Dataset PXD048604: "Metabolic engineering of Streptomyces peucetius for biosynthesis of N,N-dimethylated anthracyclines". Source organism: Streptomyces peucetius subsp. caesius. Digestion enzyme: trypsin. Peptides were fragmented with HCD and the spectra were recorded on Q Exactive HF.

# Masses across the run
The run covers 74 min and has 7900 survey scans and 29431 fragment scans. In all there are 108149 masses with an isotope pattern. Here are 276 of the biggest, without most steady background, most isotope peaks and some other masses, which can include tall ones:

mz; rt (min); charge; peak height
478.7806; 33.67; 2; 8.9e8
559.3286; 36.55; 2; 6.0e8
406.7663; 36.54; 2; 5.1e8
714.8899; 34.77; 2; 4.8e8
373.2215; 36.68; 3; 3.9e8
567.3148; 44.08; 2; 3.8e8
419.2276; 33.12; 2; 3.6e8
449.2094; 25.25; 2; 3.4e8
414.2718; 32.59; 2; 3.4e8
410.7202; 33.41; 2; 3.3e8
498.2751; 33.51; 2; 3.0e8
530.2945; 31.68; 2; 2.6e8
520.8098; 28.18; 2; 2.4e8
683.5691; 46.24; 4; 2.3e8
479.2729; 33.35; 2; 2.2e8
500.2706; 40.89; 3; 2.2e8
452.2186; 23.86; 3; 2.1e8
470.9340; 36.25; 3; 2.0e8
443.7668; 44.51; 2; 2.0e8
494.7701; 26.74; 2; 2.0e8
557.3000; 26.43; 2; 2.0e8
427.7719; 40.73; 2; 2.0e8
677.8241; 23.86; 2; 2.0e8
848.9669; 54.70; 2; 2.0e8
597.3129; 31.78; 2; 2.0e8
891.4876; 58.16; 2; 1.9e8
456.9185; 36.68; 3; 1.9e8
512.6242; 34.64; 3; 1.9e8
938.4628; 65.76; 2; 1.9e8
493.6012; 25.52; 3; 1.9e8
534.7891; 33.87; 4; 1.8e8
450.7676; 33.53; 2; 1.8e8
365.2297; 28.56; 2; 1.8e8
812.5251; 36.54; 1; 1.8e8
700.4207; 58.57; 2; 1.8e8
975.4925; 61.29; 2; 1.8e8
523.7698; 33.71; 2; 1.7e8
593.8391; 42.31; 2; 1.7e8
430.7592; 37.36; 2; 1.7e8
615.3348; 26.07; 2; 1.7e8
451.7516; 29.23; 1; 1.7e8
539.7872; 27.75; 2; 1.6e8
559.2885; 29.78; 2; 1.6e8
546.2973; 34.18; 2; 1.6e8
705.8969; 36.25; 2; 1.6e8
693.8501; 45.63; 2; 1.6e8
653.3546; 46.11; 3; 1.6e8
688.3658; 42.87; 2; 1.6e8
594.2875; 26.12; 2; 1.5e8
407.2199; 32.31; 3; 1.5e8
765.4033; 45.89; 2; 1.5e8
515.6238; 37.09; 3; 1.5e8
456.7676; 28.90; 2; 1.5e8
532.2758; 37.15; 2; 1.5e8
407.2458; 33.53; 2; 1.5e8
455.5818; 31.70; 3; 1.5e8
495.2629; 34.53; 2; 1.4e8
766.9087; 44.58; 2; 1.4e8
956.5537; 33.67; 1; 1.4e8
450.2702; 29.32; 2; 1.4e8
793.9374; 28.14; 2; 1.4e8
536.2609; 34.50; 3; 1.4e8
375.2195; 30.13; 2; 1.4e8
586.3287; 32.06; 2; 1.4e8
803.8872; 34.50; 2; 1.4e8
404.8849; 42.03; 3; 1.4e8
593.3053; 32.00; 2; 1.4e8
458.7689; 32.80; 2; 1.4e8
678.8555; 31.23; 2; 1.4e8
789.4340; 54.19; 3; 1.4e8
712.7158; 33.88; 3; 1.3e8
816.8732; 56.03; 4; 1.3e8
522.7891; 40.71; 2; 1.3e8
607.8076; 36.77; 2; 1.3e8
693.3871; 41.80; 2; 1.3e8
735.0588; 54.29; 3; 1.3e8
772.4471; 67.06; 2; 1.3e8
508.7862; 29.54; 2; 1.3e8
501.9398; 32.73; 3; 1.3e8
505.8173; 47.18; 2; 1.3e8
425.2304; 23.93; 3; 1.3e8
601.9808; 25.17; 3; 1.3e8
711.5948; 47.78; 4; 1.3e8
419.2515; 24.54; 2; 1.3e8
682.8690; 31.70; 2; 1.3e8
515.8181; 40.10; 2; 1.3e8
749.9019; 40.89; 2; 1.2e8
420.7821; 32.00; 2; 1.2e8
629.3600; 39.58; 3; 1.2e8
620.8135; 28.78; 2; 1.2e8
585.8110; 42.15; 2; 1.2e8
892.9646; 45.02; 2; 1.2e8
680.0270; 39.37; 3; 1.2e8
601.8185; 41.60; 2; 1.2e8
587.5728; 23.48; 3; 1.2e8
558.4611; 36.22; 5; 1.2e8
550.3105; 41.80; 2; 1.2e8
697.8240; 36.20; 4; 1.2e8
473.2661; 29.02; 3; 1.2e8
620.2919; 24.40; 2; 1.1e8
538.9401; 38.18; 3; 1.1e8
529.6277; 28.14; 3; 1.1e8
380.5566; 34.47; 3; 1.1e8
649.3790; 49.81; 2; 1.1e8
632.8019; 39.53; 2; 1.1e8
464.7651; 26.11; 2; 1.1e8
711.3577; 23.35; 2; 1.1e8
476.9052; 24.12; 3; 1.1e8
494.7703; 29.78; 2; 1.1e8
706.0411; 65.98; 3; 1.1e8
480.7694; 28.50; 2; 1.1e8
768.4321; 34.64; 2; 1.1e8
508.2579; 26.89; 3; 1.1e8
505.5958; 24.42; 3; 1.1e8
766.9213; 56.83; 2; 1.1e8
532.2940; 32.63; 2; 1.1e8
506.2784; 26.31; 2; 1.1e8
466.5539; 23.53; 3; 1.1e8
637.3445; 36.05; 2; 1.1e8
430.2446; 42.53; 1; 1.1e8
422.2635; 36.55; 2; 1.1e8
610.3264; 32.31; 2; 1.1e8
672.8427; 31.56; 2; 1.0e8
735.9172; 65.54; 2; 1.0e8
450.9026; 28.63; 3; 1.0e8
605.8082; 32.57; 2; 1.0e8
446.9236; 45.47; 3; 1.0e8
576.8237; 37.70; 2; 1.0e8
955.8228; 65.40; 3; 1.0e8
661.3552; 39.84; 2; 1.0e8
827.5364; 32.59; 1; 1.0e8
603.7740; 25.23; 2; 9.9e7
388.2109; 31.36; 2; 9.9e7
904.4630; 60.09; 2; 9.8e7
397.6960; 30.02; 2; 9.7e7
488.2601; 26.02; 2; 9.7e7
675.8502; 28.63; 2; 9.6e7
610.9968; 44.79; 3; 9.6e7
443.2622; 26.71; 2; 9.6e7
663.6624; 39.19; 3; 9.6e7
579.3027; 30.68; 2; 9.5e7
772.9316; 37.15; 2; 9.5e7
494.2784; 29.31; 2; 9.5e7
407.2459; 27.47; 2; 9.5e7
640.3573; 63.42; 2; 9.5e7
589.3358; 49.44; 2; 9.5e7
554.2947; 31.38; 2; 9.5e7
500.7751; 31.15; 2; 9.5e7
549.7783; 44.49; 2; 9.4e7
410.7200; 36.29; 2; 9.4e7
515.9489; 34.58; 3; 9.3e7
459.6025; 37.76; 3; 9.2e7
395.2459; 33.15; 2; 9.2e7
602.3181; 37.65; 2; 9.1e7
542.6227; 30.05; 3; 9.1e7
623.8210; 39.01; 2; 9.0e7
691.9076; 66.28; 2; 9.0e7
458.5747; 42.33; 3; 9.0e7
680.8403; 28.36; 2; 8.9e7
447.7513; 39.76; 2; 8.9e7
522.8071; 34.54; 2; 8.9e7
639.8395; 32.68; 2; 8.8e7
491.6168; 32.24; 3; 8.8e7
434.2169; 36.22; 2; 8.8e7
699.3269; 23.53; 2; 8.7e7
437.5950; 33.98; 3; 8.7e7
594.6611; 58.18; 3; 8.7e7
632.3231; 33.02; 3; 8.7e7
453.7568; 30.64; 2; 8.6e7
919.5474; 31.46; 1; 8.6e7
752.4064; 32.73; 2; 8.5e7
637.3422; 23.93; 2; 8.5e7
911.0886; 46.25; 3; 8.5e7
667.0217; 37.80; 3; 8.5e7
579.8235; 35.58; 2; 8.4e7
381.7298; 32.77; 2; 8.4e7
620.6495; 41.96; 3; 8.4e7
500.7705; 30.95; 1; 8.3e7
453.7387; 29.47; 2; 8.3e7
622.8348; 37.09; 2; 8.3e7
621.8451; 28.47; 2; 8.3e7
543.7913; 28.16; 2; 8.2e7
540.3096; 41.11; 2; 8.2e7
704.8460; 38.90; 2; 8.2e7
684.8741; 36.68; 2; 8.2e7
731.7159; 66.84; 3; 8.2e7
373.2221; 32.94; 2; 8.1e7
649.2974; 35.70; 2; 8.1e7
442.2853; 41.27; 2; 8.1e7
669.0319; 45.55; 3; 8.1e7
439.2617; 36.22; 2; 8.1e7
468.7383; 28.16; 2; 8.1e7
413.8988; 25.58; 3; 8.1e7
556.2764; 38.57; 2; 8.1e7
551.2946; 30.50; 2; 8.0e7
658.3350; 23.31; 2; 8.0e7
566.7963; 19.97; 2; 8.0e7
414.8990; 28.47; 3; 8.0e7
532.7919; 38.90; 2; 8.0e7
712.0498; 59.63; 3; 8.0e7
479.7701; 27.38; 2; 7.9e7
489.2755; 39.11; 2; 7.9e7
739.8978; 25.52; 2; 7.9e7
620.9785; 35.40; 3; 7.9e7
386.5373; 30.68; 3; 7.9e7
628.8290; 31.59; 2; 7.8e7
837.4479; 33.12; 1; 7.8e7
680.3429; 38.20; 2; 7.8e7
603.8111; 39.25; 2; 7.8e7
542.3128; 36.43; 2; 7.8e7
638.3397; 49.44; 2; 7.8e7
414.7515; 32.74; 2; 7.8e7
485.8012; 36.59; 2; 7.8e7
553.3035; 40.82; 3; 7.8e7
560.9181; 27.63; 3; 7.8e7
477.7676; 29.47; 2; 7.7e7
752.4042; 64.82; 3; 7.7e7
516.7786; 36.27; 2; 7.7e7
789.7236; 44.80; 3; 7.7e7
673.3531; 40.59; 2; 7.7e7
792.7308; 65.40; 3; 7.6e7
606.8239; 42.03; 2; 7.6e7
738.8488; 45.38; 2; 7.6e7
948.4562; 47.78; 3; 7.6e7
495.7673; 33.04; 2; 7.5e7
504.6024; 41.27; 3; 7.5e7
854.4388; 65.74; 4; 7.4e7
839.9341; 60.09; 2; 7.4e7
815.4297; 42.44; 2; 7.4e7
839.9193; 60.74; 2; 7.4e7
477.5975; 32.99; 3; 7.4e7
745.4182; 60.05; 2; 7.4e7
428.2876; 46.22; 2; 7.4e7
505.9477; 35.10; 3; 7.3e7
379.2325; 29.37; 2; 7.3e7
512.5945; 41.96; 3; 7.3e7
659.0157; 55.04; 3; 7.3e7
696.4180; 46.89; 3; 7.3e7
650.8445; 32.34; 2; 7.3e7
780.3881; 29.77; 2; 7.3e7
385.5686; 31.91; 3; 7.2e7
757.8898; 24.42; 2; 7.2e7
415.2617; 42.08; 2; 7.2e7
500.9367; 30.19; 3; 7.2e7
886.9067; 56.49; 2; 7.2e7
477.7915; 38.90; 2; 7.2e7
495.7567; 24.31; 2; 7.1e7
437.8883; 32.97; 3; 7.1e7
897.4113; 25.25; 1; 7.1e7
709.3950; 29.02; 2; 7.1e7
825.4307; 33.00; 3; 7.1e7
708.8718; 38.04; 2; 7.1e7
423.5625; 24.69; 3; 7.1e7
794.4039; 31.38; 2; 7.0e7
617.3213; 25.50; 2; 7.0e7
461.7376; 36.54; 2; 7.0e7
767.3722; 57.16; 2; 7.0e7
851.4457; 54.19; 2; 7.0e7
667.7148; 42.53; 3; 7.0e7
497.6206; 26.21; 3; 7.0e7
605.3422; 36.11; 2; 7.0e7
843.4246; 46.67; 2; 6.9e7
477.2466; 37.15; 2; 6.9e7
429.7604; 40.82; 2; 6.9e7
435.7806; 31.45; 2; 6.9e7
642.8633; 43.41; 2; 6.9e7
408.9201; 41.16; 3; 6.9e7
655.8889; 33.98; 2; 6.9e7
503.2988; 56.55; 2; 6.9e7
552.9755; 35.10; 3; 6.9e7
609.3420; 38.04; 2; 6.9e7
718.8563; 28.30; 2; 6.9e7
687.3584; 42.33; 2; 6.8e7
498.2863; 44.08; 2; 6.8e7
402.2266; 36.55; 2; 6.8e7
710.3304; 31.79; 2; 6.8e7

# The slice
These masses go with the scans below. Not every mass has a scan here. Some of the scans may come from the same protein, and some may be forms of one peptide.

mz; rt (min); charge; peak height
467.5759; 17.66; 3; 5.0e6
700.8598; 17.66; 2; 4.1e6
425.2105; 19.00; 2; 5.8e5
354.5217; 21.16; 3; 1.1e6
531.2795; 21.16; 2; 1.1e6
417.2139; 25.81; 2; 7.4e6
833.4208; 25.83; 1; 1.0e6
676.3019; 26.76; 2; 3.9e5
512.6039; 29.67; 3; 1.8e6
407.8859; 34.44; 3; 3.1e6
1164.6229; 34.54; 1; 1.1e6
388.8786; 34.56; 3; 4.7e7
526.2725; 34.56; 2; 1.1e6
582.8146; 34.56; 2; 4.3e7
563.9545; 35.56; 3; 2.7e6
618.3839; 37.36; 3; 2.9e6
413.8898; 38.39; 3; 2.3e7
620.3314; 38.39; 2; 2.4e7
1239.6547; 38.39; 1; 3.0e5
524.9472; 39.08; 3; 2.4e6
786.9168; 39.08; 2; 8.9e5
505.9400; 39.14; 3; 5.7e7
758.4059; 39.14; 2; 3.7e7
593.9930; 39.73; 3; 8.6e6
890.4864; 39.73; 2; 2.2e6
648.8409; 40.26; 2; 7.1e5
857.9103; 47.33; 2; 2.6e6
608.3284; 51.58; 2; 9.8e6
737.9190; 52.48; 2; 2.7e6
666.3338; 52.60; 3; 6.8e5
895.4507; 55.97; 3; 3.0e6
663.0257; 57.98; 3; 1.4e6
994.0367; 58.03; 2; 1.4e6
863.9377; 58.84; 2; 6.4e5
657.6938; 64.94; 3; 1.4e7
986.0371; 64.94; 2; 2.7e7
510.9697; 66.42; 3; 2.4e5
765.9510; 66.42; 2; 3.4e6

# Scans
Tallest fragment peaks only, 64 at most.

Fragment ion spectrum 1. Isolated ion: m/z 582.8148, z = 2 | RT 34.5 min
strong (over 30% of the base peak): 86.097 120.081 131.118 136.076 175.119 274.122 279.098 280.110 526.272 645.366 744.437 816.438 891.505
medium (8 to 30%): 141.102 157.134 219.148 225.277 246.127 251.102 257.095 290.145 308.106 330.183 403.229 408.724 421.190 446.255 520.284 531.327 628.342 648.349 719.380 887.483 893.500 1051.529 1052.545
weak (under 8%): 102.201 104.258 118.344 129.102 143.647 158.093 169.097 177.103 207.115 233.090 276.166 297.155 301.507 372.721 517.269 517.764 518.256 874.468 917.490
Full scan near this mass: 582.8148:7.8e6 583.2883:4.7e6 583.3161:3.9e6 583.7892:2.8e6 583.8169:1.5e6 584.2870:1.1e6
Annotated peaks: 175.119 (y1); 290.145 (y2); 403.229 (y3); 531.327 (y4); 645.366 (y5); 744.437 (y6); 372.721 (y6(2+)); 891.505 (y7); 446.255 (y7(2+)); 1051.529 (y8); 526.272 (y8(2+)); 274.122 (b2); 421.190 (b3); 158.093 (y1-NH3); 628.342 (y5-NH3); 517.269 (y8-H2O(2+)); 246.127 (a2); 280.110 (int. C[+57.0215]F-CO); 308.106 (int. C[+57.0215]F); 86.097 (imm. L/I); 120.081 (imm. F)
Potential peptides:
1) IC[+57.0215]FVNKLDR	high
Source protein: Elongation factor G (fusA, A0ABY6IAE1)

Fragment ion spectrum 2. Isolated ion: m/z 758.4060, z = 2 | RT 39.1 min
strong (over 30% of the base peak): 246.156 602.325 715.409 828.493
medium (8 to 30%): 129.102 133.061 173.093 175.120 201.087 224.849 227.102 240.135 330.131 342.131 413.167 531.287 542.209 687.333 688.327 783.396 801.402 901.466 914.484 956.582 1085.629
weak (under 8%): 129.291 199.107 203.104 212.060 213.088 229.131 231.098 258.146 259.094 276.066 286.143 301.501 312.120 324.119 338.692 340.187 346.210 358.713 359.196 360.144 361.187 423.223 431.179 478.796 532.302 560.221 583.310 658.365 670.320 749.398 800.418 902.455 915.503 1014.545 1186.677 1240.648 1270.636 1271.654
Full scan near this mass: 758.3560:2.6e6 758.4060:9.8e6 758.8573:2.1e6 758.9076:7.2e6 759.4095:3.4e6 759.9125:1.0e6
Annotated peaks: 175.120 (y1); 246.156 (y2); 361.187 (y3); 531.287 (y5); 602.325 (y6); 715.409 (y7); 828.493 (y8); 956.582 (y9); 478.796 (y9(2+)); 1085.629 (y10); 1186.677 (y11); 658.365 (y12(2+)); 201.087 (b2); 330.131 (b3); 431.179 (b4); 560.221 (b5); 688.327 (b6); 801.402 (b7); 914.484 (b8); 1270.636 (b12); 229.131 (y2-NH3); 312.120 (b3-H2O); 413.167 (b4-H2O); 542.209 (b5-H2O); 783.396 (b7-H2O); 173.093 (a2); 749.398 (p-H2O(2+)); 203.104 (int. ET-CO); 213.088 (int. ET-H2O); 231.098 (int. ET); 240.135 (int. EK-H2O); 258.146 (int. EK); 259.094 (int. EE); 342.131 (int. EET-H2O); 360.144 (int. EET)
Potential peptides:
1) AEETEKLIAGIDAR	high
Likely also present: DC[+57.0215]PELTLPEDAQK/2 at m/z 758.36, with 276.066 (b2); 346.210 (y3); 687.333 (y6); 800.418 (y7); 901.466 (y8); 1014.545 (y9); 1240.648 (y11)

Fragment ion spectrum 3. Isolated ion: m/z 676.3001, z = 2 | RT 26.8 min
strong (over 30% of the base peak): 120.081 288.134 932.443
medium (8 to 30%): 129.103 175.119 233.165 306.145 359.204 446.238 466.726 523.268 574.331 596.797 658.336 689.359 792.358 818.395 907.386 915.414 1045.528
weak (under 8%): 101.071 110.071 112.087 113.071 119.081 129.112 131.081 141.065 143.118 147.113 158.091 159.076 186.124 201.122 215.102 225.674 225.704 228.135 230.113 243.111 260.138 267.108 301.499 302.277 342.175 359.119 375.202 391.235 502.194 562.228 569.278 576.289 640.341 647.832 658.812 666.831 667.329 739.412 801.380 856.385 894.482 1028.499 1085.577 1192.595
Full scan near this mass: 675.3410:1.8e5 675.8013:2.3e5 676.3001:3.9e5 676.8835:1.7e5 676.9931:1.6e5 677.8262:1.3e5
Annotated peaks: none made
Potential peptides: not identified

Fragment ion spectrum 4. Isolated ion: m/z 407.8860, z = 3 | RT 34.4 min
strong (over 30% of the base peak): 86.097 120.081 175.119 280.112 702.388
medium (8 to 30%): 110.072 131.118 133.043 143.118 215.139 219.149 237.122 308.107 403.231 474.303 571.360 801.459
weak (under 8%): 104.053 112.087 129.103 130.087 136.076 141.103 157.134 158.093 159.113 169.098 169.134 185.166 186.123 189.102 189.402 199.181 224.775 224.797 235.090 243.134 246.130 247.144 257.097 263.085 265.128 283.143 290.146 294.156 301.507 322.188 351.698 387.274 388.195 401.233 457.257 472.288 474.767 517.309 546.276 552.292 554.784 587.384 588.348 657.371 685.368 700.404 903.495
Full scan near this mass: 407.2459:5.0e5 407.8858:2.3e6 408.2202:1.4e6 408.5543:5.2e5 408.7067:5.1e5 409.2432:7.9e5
Compared with scan 1, this peptide measures about 57.02 Da heavier. Recurring here: scan 1's y1, y2 and y3. Moved by the same mass, divided by the ion's charge: scan 1's y4 to 588.348, y5 to 702.388, y6 to 801.459, y6(2+) to 401.233, y7(2+) to 474.767.
Annotated peaks: 175.119 (y1); 290.146 (y2); 403.231 (y3); 588.348 (y4); 702.388 (y5); 351.698 (y5(2+)); 801.459 (y6); 401.233 (y6(2+)); 474.767 (y7(2+)); 554.784 (y8(2+)); 158.093 (y1-NH3); 685.368 (y5-NH3); 246.130 (a2); 219.149 (int. FV-CO); 247.144 (int. FV); 280.112 (int. C[+57.0215]F-CO); 308.107 (int. C[+57.0215]F); 86.097 (imm. L/I); 112.087 (imm. R-NH3); 120.081 (imm. F); 133.043 (imm. C(cam))
Potential peptides:
1) IC[+57.0215]FVNK[+57.0215]LDR	fairly high
Source protein: Elongation factor G (fusA, A0ABY6IAE1)

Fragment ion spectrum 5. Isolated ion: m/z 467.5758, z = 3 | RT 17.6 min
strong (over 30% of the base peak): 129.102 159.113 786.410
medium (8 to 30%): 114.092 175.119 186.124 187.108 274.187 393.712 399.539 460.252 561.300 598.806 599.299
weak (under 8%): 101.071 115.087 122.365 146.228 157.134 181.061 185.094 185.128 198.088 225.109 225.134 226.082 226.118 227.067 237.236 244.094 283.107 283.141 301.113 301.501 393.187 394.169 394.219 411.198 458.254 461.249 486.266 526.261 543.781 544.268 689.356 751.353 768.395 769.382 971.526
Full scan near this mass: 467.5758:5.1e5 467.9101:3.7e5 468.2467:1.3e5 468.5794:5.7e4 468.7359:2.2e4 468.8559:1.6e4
Annotated peaks: 175.119 (y1); 274.187 (y2); 460.252 (y4); 561.300 (y5); 689.356 (y6); 786.410 (y7); 393.712 (y7(2+)); 971.526 (y9); 486.266 (y9(2+)); 543.781 (y10(2+)); 187.108 (b2); 544.268 (y5-NH3); 768.395 (y7-H2O); 769.382 (y7-NH3); 598.806 (y11-H2O(2+)); 599.299 (y11-NH3(2+)); 159.113 (a2); 186.124 (int. GK); 226.118 (int. PQ); 244.094 (int. QD); 301.113 (int. QDG); 101.071 (imm. Q)
Potential peptides:
1) SVQDGKPQTGEVR	high

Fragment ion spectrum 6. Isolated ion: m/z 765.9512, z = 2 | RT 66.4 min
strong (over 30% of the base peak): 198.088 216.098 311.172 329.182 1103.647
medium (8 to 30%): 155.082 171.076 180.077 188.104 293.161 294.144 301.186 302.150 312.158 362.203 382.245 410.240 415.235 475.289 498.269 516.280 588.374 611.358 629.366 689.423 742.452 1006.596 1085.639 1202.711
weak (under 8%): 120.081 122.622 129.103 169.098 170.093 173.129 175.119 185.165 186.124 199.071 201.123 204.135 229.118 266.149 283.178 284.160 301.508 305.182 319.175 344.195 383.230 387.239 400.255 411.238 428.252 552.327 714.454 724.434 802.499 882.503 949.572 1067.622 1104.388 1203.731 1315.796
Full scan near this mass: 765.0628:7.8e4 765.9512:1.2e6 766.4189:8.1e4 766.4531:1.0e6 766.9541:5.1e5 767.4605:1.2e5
Annotated peaks: 204.135 (y2); 305.182 (y3); 362.203 (y4); 475.289 (y5); 588.374 (y6); 689.423 (y7); 802.499 (y8); 949.572 (y9); 1006.596 (y10); 1103.647 (y11); 552.327 (y11(2+)); 1202.711 (y12); 1315.796 (y13); 216.098 (b2); 329.182 (b3); 428.252 (b4); 129.103 (y1-H2O); 186.124 (y2-H2O); 344.195 (y4-H2O); 1085.639 (y11-H2O); 198.088 (b2-H2O); 199.071 (b2-NH3); 311.172 (b3-H2O); 312.158 (b3-NH3); 410.240 (b4-H2O); 188.104 (a2); 301.186 (a3); 400.255 (a4); 155.082 (int. PG); 173.129 (int. SI-CO); 201.123 (int. SI); 302.150 (int. PGF); 415.235 (int. PGFL); 516.280 (int. PGFLT); 629.366 (int. PGFLTL); 120.081 (imm. F)
Potential peptides:
1) QSIVPGFLTLIGTGK	high
Source protein: AIM24 family protein (OGH68_25220, A0ABY6IF18)

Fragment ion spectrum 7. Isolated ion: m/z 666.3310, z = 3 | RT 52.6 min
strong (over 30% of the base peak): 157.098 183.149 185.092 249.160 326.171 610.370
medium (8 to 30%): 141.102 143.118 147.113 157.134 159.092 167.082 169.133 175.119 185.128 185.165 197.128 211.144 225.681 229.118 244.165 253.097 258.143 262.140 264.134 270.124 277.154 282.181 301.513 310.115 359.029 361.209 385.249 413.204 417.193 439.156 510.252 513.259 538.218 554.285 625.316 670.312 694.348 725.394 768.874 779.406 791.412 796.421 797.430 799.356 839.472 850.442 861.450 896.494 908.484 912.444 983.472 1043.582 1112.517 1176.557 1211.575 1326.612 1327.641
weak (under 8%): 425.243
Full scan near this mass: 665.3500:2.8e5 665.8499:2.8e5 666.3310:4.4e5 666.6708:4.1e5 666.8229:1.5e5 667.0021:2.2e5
Annotated peaks: 262.140 (y2); 361.209 (y3); 670.312 (y6); 799.356 (y7); 912.444 (y8); 983.472 (y9); 1112.517 (y10); 1211.575 (y11); 1326.612 (y12); 768.874 (y14(2+)); 277.154 (b2); 249.160 (a2); 310.115 (int. GHD); 326.171 (int. PLD); 413.204 (int. SPLD); 439.156 (int. EGHD); 510.252 (int. PSPLD); 625.316 (int. PLDVEA)
Potential peptides:
1) YLPSPLDVEAIEGHDVKD	fairly high
Source protein: Elongation factor G (fusA, A0ABY6IAE1)

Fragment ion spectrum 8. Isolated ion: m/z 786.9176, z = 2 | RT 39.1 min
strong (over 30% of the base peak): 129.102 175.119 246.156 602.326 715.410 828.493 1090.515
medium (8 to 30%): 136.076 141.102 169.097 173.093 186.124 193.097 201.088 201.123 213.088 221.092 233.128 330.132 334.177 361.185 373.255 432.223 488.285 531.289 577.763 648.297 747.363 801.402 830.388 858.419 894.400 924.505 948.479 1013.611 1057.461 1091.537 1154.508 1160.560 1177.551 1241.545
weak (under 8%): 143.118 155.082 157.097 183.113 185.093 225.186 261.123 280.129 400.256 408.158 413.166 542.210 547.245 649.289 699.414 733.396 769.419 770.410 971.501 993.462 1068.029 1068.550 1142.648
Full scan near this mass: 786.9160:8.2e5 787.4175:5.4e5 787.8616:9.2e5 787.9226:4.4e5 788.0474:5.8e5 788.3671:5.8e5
Relative to scan 2, the neutral mass is about 57.02 Da heavier. The peaks in common include that scan's b3, y1, y2, y3, y5, y6, y7 and y8. Shifted by that mass: that scan's b7 to 858.419, b8 to 971.501, y9 to 1013.611, y10 to 1142.648.
Annotated peaks: 175.119 (y1); 246.156 (y2); 361.185 (y3); 531.289 (y5); 602.326 (y6); 715.410 (y7); 828.493 (y8); 1013.611 (y9); 1142.648 (y10); 201.088 (b2); 330.132 (b3); 858.419 (b7); 971.501 (b8); 413.166 (b4-H2O); 542.210 (b5-H2O); 173.093 (a2)
Potential peptides:
1) AEETEK[+57.0215]LIAGIDAR	fairly high

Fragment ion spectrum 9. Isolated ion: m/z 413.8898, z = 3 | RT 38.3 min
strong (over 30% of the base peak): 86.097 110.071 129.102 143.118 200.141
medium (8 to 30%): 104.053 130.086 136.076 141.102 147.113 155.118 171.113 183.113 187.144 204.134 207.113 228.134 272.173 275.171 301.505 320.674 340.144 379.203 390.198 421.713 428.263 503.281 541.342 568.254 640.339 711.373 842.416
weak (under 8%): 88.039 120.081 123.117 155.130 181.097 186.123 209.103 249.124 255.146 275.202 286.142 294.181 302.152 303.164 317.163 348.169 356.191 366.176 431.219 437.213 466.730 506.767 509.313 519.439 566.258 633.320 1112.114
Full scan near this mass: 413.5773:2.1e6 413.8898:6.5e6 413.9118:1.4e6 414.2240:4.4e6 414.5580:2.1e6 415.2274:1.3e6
Annotated peaks: 147.113 (y1); 204.134 (y2); 275.171 (y3); 390.198 (y4); 503.281 (y5); 640.339 (y6); 320.674 (y6(2+)); 711.373 (y7); 356.191 (y7(2+)); 842.416 (y8); 421.713 (y8(2+)); 506.767 (y10(2+)); 228.134 (b2); 129.102 (y1-H2O); 130.086 (y1-NH3); 186.123 (y2-H2O); 200.141 (a2); 143.118 (int. IG-CO); 171.113 (int. IG); 209.103 (int. AH); 302.152 (int. GIM); 340.144 (int. MAH); 366.176 (int. HID); 437.213 (int. AHID); 86.097 (imm. L/I); 88.039 (imm. D); 104.053 (imm. M); 110.071 (imm. H)
Potential peptides:
1) NIGIMAHIDAGK	high
Source protein: Elongation factor G (fusA, A0ABY6IAE1)

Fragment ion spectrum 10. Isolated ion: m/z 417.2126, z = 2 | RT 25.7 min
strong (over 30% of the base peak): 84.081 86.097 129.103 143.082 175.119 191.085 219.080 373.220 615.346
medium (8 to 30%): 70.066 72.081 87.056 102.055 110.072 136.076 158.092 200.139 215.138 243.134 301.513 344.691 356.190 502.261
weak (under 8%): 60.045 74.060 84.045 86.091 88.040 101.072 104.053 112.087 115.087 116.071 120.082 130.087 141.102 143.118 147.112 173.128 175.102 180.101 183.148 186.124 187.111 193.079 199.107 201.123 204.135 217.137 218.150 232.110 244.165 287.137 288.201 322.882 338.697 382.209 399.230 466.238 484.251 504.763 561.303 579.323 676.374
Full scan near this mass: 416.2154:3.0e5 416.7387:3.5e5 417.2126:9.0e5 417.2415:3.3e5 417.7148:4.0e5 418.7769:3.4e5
Annotated peaks: 175.119 (y1); 373.220 (y3); 502.261 (y4); 615.346 (y5); 219.080 (b2); 158.092 (y1-NH3); 356.190 (y3-NH3); 484.251 (y4-H2O); 60.045 (a1); 191.085 (a2); 199.107 (int. PT); 215.138 (int. LE-CO); 243.134 (int. LE); 70.066 (imm. P); 74.060 (imm. T); 84.045 (imm. E-H2O); 86.097 (imm. L/I); 102.055 (imm. E); 104.053 (imm. M); 112.087 (imm. R-NH3)
Potential peptides:
1) SMLEPTR	fairly high

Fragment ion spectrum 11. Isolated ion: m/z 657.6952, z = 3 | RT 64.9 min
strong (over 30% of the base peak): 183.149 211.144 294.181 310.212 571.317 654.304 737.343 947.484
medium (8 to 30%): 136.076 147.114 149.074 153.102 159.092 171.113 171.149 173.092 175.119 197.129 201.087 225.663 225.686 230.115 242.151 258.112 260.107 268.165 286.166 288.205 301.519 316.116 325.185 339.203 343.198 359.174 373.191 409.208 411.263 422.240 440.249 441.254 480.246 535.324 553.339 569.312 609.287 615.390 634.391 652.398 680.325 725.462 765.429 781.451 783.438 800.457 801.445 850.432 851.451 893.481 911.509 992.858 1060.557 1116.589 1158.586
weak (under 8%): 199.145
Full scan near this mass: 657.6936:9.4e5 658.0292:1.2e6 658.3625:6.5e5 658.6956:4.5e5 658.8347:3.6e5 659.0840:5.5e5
Annotated peaks: 147.114 (y1); 294.181 (y2); 409.208 (y3); 480.246 (y4); 609.287 (y5); 680.325 (y6); 737.343 (y7); 850.432 (y8); 947.484 (y9); 1060.557 (y10); 171.113 (b2); 242.151 (b3); 343.198 (b4); 440.249 (b5); 553.339 (b6); 652.398 (b7); 783.438 (b8); 911.509 (b9); 153.102 (b2-H2O); 325.185 (b4-H2O); 422.240 (b5-H2O); 535.324 (b6-H2O); 634.391 (b7-H2O); 765.429 (b8-H2O); 893.481 (b9-H2O); 173.092 (int. AT); 183.149 (int. PI-CO); 201.087 (int. AE); 211.144 (int. PI); 230.115 (int. GAT); 260.107 (int. MQ); 268.165 (int. PIG); 310.212 (int. PIV); 316.116 (int. EAD); 339.203 (int. QLP); 359.174 (int. VMQ); 373.191 (int. MQL); 411.263 (int. TPIV); 441.254 (int. PIVM); 569.312 (int. PIVMQ)
Potential peptides:
1) LGATPIVMQLPIGAEADFK	high
Source protein: Elongation factor G (fusA, A0ABY6IAE1)

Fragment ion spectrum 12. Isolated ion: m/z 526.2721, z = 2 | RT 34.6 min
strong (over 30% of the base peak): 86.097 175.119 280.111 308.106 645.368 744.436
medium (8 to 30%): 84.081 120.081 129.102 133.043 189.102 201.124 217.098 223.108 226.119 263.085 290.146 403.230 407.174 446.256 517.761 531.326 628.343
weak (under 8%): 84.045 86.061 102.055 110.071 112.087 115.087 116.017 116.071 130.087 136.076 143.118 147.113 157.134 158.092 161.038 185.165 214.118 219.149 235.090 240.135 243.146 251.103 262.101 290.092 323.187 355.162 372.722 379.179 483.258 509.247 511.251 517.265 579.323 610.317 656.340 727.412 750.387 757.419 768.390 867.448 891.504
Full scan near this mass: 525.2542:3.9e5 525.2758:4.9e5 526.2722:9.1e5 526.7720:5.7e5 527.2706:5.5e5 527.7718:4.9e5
Against scan 1, the neutral mass is about 113.09 Da lighter. The two peak together, so the shorter may have broken off the longer in the ion source. Recurring here: scan 1's y2, y3, y4, y5, y6, y6(2+), y7 and y7(2+). Shifted by that mass: that scan's b3 to 308.106 (b2 here).
Annotated peaks: 175.119 (y1); 290.146 (y2); 403.230 (y3); 531.326 (y4); 645.368 (y5); 323.187 (y5(2+)); 744.436 (y6); 372.722 (y6(2+)); 891.504 (y7); 446.256 (y7(2+)); 308.106 (b2); 407.174 (b3); 158.092 (y1-NH3); 628.343 (y5-NH3); 727.412 (y6-NH3); 290.092 (b2-H2O); 133.043 (a1); 280.111 (a2); 379.179 (a3); 517.265 (p-H2O(2+)); 517.761 (p-NH3(2+)); 214.118 (int. VN); 243.146 (int. NK); 84.081 (imm. K-NH3); 86.097 (imm. L/I); 112.087 (imm. R-NH3); 120.081 (imm. F)
Potential peptides:
1) C[+57.0215]FVNKLDR	high
Source protein: Elongation factor G (fusA, A0ABY6IAE1)

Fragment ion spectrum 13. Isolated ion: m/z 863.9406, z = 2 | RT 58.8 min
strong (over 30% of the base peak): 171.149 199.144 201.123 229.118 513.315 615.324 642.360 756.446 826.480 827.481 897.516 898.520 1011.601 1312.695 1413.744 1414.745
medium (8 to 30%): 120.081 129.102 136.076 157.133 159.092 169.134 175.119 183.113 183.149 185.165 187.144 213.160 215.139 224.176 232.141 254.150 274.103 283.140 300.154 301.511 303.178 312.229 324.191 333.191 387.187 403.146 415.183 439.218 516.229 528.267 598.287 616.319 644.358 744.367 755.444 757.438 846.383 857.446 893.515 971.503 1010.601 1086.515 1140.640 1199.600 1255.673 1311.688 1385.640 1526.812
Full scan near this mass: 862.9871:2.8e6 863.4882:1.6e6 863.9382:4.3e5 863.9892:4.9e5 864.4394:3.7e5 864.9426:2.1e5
Annotated peaks: 333.191 (y2); 615.324 (y5); 744.367 (y6); 857.446 (y7); 971.503 (y8); 1086.515 (y9); 1199.600 (y10); 229.118 (b2); 528.267 (b5); 129.102 (y1-H2O); 598.287 (y5-NH3); 324.191 (b3-H2O); 439.218 (b4-H2O); 201.123 (a2); 159.092 (imm. W)
Potential peptides:
1) EVLDAIDNLEPNAWK	high
Likely also present: VVLTGDELAALEPIAGR/2 at m/z 862.49, with 175.119 (y1); 199.144 (b2); 232.141 (y2); 303.178 (y3); 312.229 (b3); 513.315 (y5); 642.360 (y6); 755.444 (y7); 826.480 (y8); 897.516 (y9); 1010.601 (y10); 1311.688 (y13)

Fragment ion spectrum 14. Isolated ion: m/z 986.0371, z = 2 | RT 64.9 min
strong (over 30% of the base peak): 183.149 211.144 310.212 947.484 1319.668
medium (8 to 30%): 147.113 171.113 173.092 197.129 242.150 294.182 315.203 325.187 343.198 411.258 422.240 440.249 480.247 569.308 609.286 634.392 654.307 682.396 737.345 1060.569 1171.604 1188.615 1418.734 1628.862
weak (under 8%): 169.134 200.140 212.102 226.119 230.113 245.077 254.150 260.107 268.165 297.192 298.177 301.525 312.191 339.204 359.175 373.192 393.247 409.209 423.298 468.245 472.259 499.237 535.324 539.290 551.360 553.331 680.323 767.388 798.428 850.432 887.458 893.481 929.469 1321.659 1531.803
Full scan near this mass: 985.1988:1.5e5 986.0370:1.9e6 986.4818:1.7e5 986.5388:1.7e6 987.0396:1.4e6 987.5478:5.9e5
The same neutral mass as scan 11, at another charge and at about the same time. The peaks in common include that scan's y3, y4, y5, y6, y7, y8, y9 and y10.
Annotated peaks: 147.113 (y1); 294.182 (y2); 409.209 (y3); 480.247 (y4); 609.286 (y5); 680.323 (y6); 737.345 (y7); 850.432 (y8); 947.484 (y9); 1060.569 (y10); 1188.615 (y11); 1319.668 (y12); 1418.734 (y13); 1531.803 (y14); 1628.862 (y15); 171.113 (b2); 242.150 (b3); 343.198 (b4); 440.249 (b5); 553.331 (b6); 929.469 (y9-H2O); 1171.604 (y11-NH3); 325.187 (b4-H2O); 422.240 (b5-H2O); 535.324 (b6-H2O); 634.392 (b7-H2O); 893.481 (b9-H2O); 315.203 (a4); 173.092 (int. AT); 183.149 (int. PI-CO); 211.144 (int. PI); 212.102 (int. GAT-H2O); 230.113 (int. GAT); 260.107 (int. MQ); 268.165 (int. PIG); 310.212 (int. PIV); 312.191 (int. TPI); 339.204 (int. QLP); 359.175 (int. VMQ); 373.192 (int. MQL); 411.258 (int. TPIV); 468.245 (int. PIGAE); 472.259 (int. IVMQ); 569.308 (int. PIVMQ); 682.396 (int. PIVMQL)
Potential peptides:
1) LGATPIVMQLPIGAEADFK	high
Source protein: Elongation factor G (fusA, A0ABY6IAE1)

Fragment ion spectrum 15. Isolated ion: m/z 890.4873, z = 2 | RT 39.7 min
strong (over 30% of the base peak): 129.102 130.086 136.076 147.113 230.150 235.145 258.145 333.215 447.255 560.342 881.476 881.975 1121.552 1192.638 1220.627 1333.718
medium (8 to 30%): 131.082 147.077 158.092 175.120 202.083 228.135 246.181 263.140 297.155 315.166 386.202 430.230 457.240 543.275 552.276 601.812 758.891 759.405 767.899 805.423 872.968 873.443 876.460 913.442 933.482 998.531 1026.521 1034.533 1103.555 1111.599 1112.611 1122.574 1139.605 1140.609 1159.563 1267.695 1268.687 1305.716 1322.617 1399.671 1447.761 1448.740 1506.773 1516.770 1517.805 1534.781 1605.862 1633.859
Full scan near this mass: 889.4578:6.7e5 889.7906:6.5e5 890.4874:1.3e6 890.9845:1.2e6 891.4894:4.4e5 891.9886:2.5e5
Annotated peaks: 147.113 (y1); 246.181 (y2); 333.215 (y3); 447.255 (y4); 560.342 (y5); 263.140 (b2); 805.423 (b7); 876.460 (b8); 933.482 (b9); 1034.533 (b10); 1121.552 (b11); 1220.627 (b12); 1333.718 (b13); 1447.761 (b14); 1534.781 (b15); 767.899 (b15(2+)); 1633.859 (b16); 129.102 (y1-H2O); 130.086 (y1-NH3); 430.230 (y4-NH3); 1103.555 (b11-H2O); 552.276 (b11-H2O(2+)); 601.812 (b12-H2O(2+)); 1516.770 (b15-H2O); 758.891 (b15-H2O(2+)); 235.145 (a2); 1192.638 (a12); 1305.716 (a13); 1605.862 (a16); 881.476 (p-H2O(2+)); 881.975 (p-NH3(2+)); 202.083 (int. NS); 228.135 (int. LN); 297.155 (int. LNS-H2O); 315.166 (int. LNS); 136.076 (imm. Y)
Potential peptides:
1) VYSGRLEAGTSVLNSVK	high
Source protein: Elongation factor G (fusA, A0ABY6IAE1)

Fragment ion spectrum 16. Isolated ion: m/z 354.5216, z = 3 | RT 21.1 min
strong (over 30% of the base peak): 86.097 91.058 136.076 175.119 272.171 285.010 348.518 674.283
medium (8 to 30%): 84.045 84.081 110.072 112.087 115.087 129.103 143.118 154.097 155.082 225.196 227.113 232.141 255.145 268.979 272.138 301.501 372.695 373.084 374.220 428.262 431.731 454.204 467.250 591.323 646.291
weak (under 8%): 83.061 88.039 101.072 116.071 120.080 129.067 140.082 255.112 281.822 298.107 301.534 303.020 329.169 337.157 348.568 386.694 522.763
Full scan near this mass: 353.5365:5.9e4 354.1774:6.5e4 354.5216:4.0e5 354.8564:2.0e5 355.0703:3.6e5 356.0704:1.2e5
Annotated peaks: 175.119 (y1); 272.171 (y2); 428.262 (y4); 591.323 (y5); 374.220 (y6(2+)); 431.731 (y7(2+)); 467.250 (y8(2+)); 255.145 (y2-NH3); 298.107 (b3-NH3); 454.204 (b4-NH3); 227.113 (b4-H2O(2+)); 337.157 (b6-H2O(2+)); 386.694 (b7-H2O(2+)); 101.072 (a1); 348.518 (p-H2O(3+)); 272.138 (int. DR); 84.045 (imm. Q-NH3); 88.039 (imm. D); 112.087 (imm. R-NH3); 136.076 (imm. Y)
Potential peptides:
1) QADRYGVPR	high
Source protein: Elongation factor G (fusA, A0ABY6IAE1)

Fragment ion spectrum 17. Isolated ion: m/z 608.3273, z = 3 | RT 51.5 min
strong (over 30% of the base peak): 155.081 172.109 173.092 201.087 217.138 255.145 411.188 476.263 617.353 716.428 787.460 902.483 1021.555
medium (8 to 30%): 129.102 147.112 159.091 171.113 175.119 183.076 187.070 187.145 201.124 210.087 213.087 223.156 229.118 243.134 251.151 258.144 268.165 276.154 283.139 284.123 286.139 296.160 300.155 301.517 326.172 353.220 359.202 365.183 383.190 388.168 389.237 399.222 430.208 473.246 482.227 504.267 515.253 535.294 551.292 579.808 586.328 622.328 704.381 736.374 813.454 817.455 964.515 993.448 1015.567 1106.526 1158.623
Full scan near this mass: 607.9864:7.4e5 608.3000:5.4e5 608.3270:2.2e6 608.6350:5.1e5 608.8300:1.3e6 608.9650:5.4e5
Annotated peaks: none made
Potential peptides: unidentified

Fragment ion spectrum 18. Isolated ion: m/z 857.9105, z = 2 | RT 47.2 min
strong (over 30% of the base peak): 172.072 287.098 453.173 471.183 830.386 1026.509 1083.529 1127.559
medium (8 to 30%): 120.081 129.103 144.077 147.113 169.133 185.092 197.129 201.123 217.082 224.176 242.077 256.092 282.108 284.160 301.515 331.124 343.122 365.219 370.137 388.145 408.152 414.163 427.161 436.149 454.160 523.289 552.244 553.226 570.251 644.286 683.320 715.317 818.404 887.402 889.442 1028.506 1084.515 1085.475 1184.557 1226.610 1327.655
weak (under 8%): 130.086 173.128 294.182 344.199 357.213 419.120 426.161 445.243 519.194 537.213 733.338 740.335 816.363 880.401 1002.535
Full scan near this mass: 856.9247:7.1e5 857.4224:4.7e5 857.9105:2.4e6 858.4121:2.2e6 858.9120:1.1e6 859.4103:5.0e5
Annotated peaks: 147.113 (y1); 294.182 (y2); 365.219 (y3); 523.289 (y5); 683.320 (y6); 830.386 (y7); 1026.509 (y9); 1127.559 (y10); 1226.610 (y11); 172.072 (b2); 287.098 (b3); 388.145 (b4); 129.103 (y1-H2O); 130.086 (y1-NH3); 370.137 (b4-H2O); 471.183 (b5-H2O); 570.251 (b6-H2O); 144.077 (a2); 169.133 (int. PV-CO); 173.128 (int. TV-CO); 197.129 (int. PV); 201.123 (int. TV); 217.082 (int. DT); 344.199 (int. PVF); 445.243 (int. TPVF); 120.081 (imm. F)
Potential peptides:
1) [+57.0215]-GGDTTVTPVFC[+57.0215]GTAFK	medium
Source protein: Elongation factor G (fusA, A0ABY6IAE1), if the peptide is right

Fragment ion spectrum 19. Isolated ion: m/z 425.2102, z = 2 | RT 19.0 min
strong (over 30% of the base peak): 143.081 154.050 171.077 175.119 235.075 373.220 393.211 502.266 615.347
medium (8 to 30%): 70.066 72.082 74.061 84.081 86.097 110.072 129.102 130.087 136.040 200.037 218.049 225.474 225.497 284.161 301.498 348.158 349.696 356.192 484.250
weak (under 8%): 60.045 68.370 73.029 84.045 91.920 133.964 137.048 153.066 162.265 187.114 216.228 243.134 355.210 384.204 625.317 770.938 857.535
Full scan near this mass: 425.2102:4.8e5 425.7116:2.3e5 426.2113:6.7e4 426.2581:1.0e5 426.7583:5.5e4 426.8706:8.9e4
Against scan 10, the neutral mass is about 16.00 Da heavier. Recurring here: that scan's y1, y3, y4 and y5. Moved by the same mass: that scan's b2 to 235.075.
Annotated peaks: 175.119 (y1); 373.220 (y3); 502.266 (y4); 615.347 (y5); 235.075 (b2); 348.158 (b3); 355.210 (y3-H2O); 356.192 (y3-NH3); 484.250 (y4-H2O); 171.077 (b2-CH4SO); 284.161 (b3-CH4SO); 60.045 (a1); 393.211 (p-CH4SO(2+)); 243.134 (int. LE); 70.066 (imm. P); 74.061 (imm. T); 84.045 (imm. E-H2O); 86.097 (imm. L/I)
Potential peptides:
1) SM[+15.9949]LEPTR	high

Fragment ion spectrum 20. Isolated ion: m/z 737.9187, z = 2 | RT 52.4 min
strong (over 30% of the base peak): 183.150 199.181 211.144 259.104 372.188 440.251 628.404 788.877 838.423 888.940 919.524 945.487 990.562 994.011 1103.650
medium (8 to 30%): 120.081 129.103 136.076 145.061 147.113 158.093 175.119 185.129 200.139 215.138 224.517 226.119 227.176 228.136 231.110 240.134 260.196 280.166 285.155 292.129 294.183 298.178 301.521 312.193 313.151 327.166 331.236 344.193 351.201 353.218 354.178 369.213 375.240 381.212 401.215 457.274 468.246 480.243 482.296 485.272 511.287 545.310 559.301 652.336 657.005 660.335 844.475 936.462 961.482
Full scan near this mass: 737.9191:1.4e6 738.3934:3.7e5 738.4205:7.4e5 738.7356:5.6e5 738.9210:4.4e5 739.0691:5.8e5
Annotated peaks: 147.113 (y1); 260.196 (y2); 331.236 (y3); 628.404 (y6); 919.524 (y8); 990.562 (y9); 1103.650 (y10); 145.061 (b2); 259.104 (b3); 372.188 (b4); 485.272 (b5); 129.103 (y1-H2O); 354.178 (b4-H2O); 468.246 (b5-NH3); 231.110 (a3); 344.193 (a4); 457.274 (a5); 280.166 (int. PSL-H2O); 285.155 (int. GNL); 298.178 (int. PSL); 313.151 (int. QPS); 369.213 (int. PSLA); 482.296 (int. PSLAL); 136.076 (imm. Y)
Potential peptides:
1) SGNLLAYQPSLALK	high
Source protein: AIM24 family protein (OGH68_25220, A0ABY6IF18)

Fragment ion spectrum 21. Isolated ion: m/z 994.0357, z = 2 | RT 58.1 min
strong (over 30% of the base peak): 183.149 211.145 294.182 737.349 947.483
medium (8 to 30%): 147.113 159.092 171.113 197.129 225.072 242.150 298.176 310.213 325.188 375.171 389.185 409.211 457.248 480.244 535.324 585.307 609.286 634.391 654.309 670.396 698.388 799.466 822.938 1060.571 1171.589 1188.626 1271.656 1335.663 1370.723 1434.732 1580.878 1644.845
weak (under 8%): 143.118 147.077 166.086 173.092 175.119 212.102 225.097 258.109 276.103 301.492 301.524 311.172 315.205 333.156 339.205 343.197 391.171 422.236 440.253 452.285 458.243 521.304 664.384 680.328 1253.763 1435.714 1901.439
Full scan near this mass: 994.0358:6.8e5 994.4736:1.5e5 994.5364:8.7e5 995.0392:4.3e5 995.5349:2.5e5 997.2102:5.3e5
Compared with scan 11, the neutral mass is about 15.99 Da heavier. The peaks in common include that scan's y2, y3, y4, y5, y6, y7, y9 and y10.
Annotated peaks: 147.113 (y1); 294.182 (y2); 409.211 (y3); 480.244 (y4); 609.286 (y5); 680.328 (y6); 737.349 (y7); 947.483 (y9); 1060.571 (y10); 1188.626 (y11); 1335.663 (y12); 1434.732 (y13); 822.938 (y15(2+)); 171.113 (b2); 242.150 (b3); 343.197 (b4); 440.253 (b5); 1171.589 (y11-NH3); 1271.656 (y12-CH4SO); 1580.878 (y15-CH4SO); 325.188 (b4-H2O); 422.236 (b5-H2O); 535.324 (b6-H2O); 634.391 (b7-H2O); 143.118 (a2); 315.205 (a4); 173.092 (int. AT); 183.149 (int. PI-CO); 211.145 (int. PI); 258.109 (int. GAE); 276.103 (int. M[+15.9949]Q); 310.213 (int. PIV); 339.205 (int. QLP); 375.171 (int. VM[+15.9949]Q); 389.185 (int. M[+15.9949]QL); 452.285 (int. QLPI); 457.248 (int. PIVM[+15.9949]); 585.307 (int. PIVM[+15.9949]Q); 698.388 (int. PIVM[+15.9949]QL)
Potential peptides:
1) LGATPIVM[+15.9949]QLPIGAEADFK	high
Source protein: Elongation factor G (fusA, A0ABY6IAE1)

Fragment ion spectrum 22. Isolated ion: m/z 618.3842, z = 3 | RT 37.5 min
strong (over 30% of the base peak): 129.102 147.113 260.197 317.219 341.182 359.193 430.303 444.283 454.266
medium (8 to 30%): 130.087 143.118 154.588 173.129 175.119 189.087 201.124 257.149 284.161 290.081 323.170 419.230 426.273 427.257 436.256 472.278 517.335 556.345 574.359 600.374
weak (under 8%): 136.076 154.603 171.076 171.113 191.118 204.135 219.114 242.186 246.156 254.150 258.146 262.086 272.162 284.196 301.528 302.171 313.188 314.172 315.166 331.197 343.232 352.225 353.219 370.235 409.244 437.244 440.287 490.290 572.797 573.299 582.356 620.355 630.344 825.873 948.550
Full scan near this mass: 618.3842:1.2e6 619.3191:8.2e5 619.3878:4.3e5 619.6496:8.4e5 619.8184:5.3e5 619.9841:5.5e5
Annotated peaks: none made
Potential peptides: no peptide assigned

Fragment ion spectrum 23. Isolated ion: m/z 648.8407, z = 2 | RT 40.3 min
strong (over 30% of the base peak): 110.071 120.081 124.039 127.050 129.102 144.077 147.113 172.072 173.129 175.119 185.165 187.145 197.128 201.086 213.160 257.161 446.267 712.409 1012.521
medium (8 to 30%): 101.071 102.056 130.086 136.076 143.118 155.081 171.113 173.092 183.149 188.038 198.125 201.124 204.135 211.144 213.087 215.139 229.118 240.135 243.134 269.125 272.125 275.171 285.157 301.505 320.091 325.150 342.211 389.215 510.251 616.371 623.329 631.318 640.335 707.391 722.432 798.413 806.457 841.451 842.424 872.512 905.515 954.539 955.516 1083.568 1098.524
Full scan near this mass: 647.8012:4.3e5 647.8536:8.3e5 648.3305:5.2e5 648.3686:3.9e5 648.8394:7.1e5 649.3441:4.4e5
Relative to scan 9, the neutral mass is about 57.02 Da heavier. The peaks in common include that scan's y1, y2, y3, y6 and y8. Shifted by that mass: scan 9's b2 to 285.157.
Annotated peaks: 147.113 (y1); 204.135 (y2); 275.171 (y3); 640.335 (y6); 842.424 (y8); 955.516 (y9); 1012.521 (y10); 172.072 (b1); 285.157 (b2); 129.102 (y1-H2O); 130.086 (y1-NH3); 325.150 (b3-NH3); 144.077 (a1); 257.161 (a2); 110.071 (imm. H)
Potential peptides:
1) [+57.0215]-NIGIMAHIDAGK	fairly high
Source protein: Elongation factor G (fusA, A0ABY6IAE1)

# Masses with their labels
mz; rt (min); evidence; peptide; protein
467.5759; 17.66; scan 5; SVQDGKPQTGEVR; -
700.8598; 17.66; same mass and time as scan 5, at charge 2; SVQDGKPQTGEVR; -
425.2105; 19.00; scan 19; SM[+15.9949]LEPTR; -
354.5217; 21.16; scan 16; QADRYGVPR; fusA
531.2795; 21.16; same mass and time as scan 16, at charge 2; QADRYGVPR; fusA
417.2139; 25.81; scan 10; SMLEPTR; -
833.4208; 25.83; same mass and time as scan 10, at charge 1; SMLEPTR; -
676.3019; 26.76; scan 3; unknown; -
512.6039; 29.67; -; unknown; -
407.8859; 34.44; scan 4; IC[+57.0215]FVNK[+57.0215]LDR; fusA
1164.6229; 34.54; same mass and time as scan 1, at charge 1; IC[+57.0215]FVNKLDR; fusA
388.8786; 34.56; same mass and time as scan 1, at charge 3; IC[+57.0215]FVNKLDR; fusA
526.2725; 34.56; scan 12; C[+57.0215]FVNKLDR; fusA
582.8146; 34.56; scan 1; IC[+57.0215]FVNKLDR; fusA
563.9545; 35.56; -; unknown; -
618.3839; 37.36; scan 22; unknown; -
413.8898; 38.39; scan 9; NIGIMAHIDAGK; fusA
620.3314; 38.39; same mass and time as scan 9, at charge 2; NIGIMAHIDAGK; fusA
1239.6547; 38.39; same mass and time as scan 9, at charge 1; NIGIMAHIDAGK; fusA
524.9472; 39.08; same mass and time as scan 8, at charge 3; AEETEK[+57.0215]LIAGIDAR; -
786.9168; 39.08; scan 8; AEETEK[+57.0215]LIAGIDAR; -
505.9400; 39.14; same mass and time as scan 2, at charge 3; AEETEKLIAGIDAR; -
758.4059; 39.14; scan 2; AEETEKLIAGIDAR; -
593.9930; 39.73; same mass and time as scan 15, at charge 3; VYSGRLEAGTSVLNSVK; fusA
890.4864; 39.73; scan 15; VYSGRLEAGTSVLNSVK; fusA
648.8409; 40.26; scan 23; [+57.0215]-NIGIMAHIDAGK; fusA
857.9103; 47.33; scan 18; [+57.0215]-GGDTTVTPVFC[+57.0215]GTAFK (uncertain); fusA, if the peptide is right
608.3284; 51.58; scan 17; unknown; -
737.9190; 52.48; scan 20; SGNLLAYQPSLALK; AIM24 family protein (A0ABY6IF18)
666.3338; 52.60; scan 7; YLPSPLDVEAIEGHDVKD; fusA
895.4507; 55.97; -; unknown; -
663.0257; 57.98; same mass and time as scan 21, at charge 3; LGATPIVM[+15.9949]QLPIGAEADFK; fusA
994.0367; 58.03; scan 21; LGATPIVM[+15.9949]QLPIGAEADFK; fusA
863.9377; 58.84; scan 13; EVLDAIDNLEPNAWK; -
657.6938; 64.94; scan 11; LGATPIVMQLPIGAEADFK; fusA
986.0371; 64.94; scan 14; LGATPIVMQLPIGAEADFK; fusA
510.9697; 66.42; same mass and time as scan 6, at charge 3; QSIVPGFLTLIGTGK; AIM24 family protein (A0ABY6IF18)
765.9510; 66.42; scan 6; QSIVPGFLTLIGTGK; AIM24 family protein (A0ABY6IF18)

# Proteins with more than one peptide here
- Scans 1, 4, 7, 9, 11, 12, 14, 15, 16, 21 and 23: 7 peptides of Elongation factor G (fusA, A0ABY6IAE1). These scans cover residues 13-24, 127-144, 160-178, 290-307 and 343-359 of its 708 residues. Scan 18 may belong here too.
- Scans 6 and 20: 2 peptides of AIM24 family protein (OGH68_25220, A0ABY6IF18). These scans cover residues 105-133 of its 260 residues.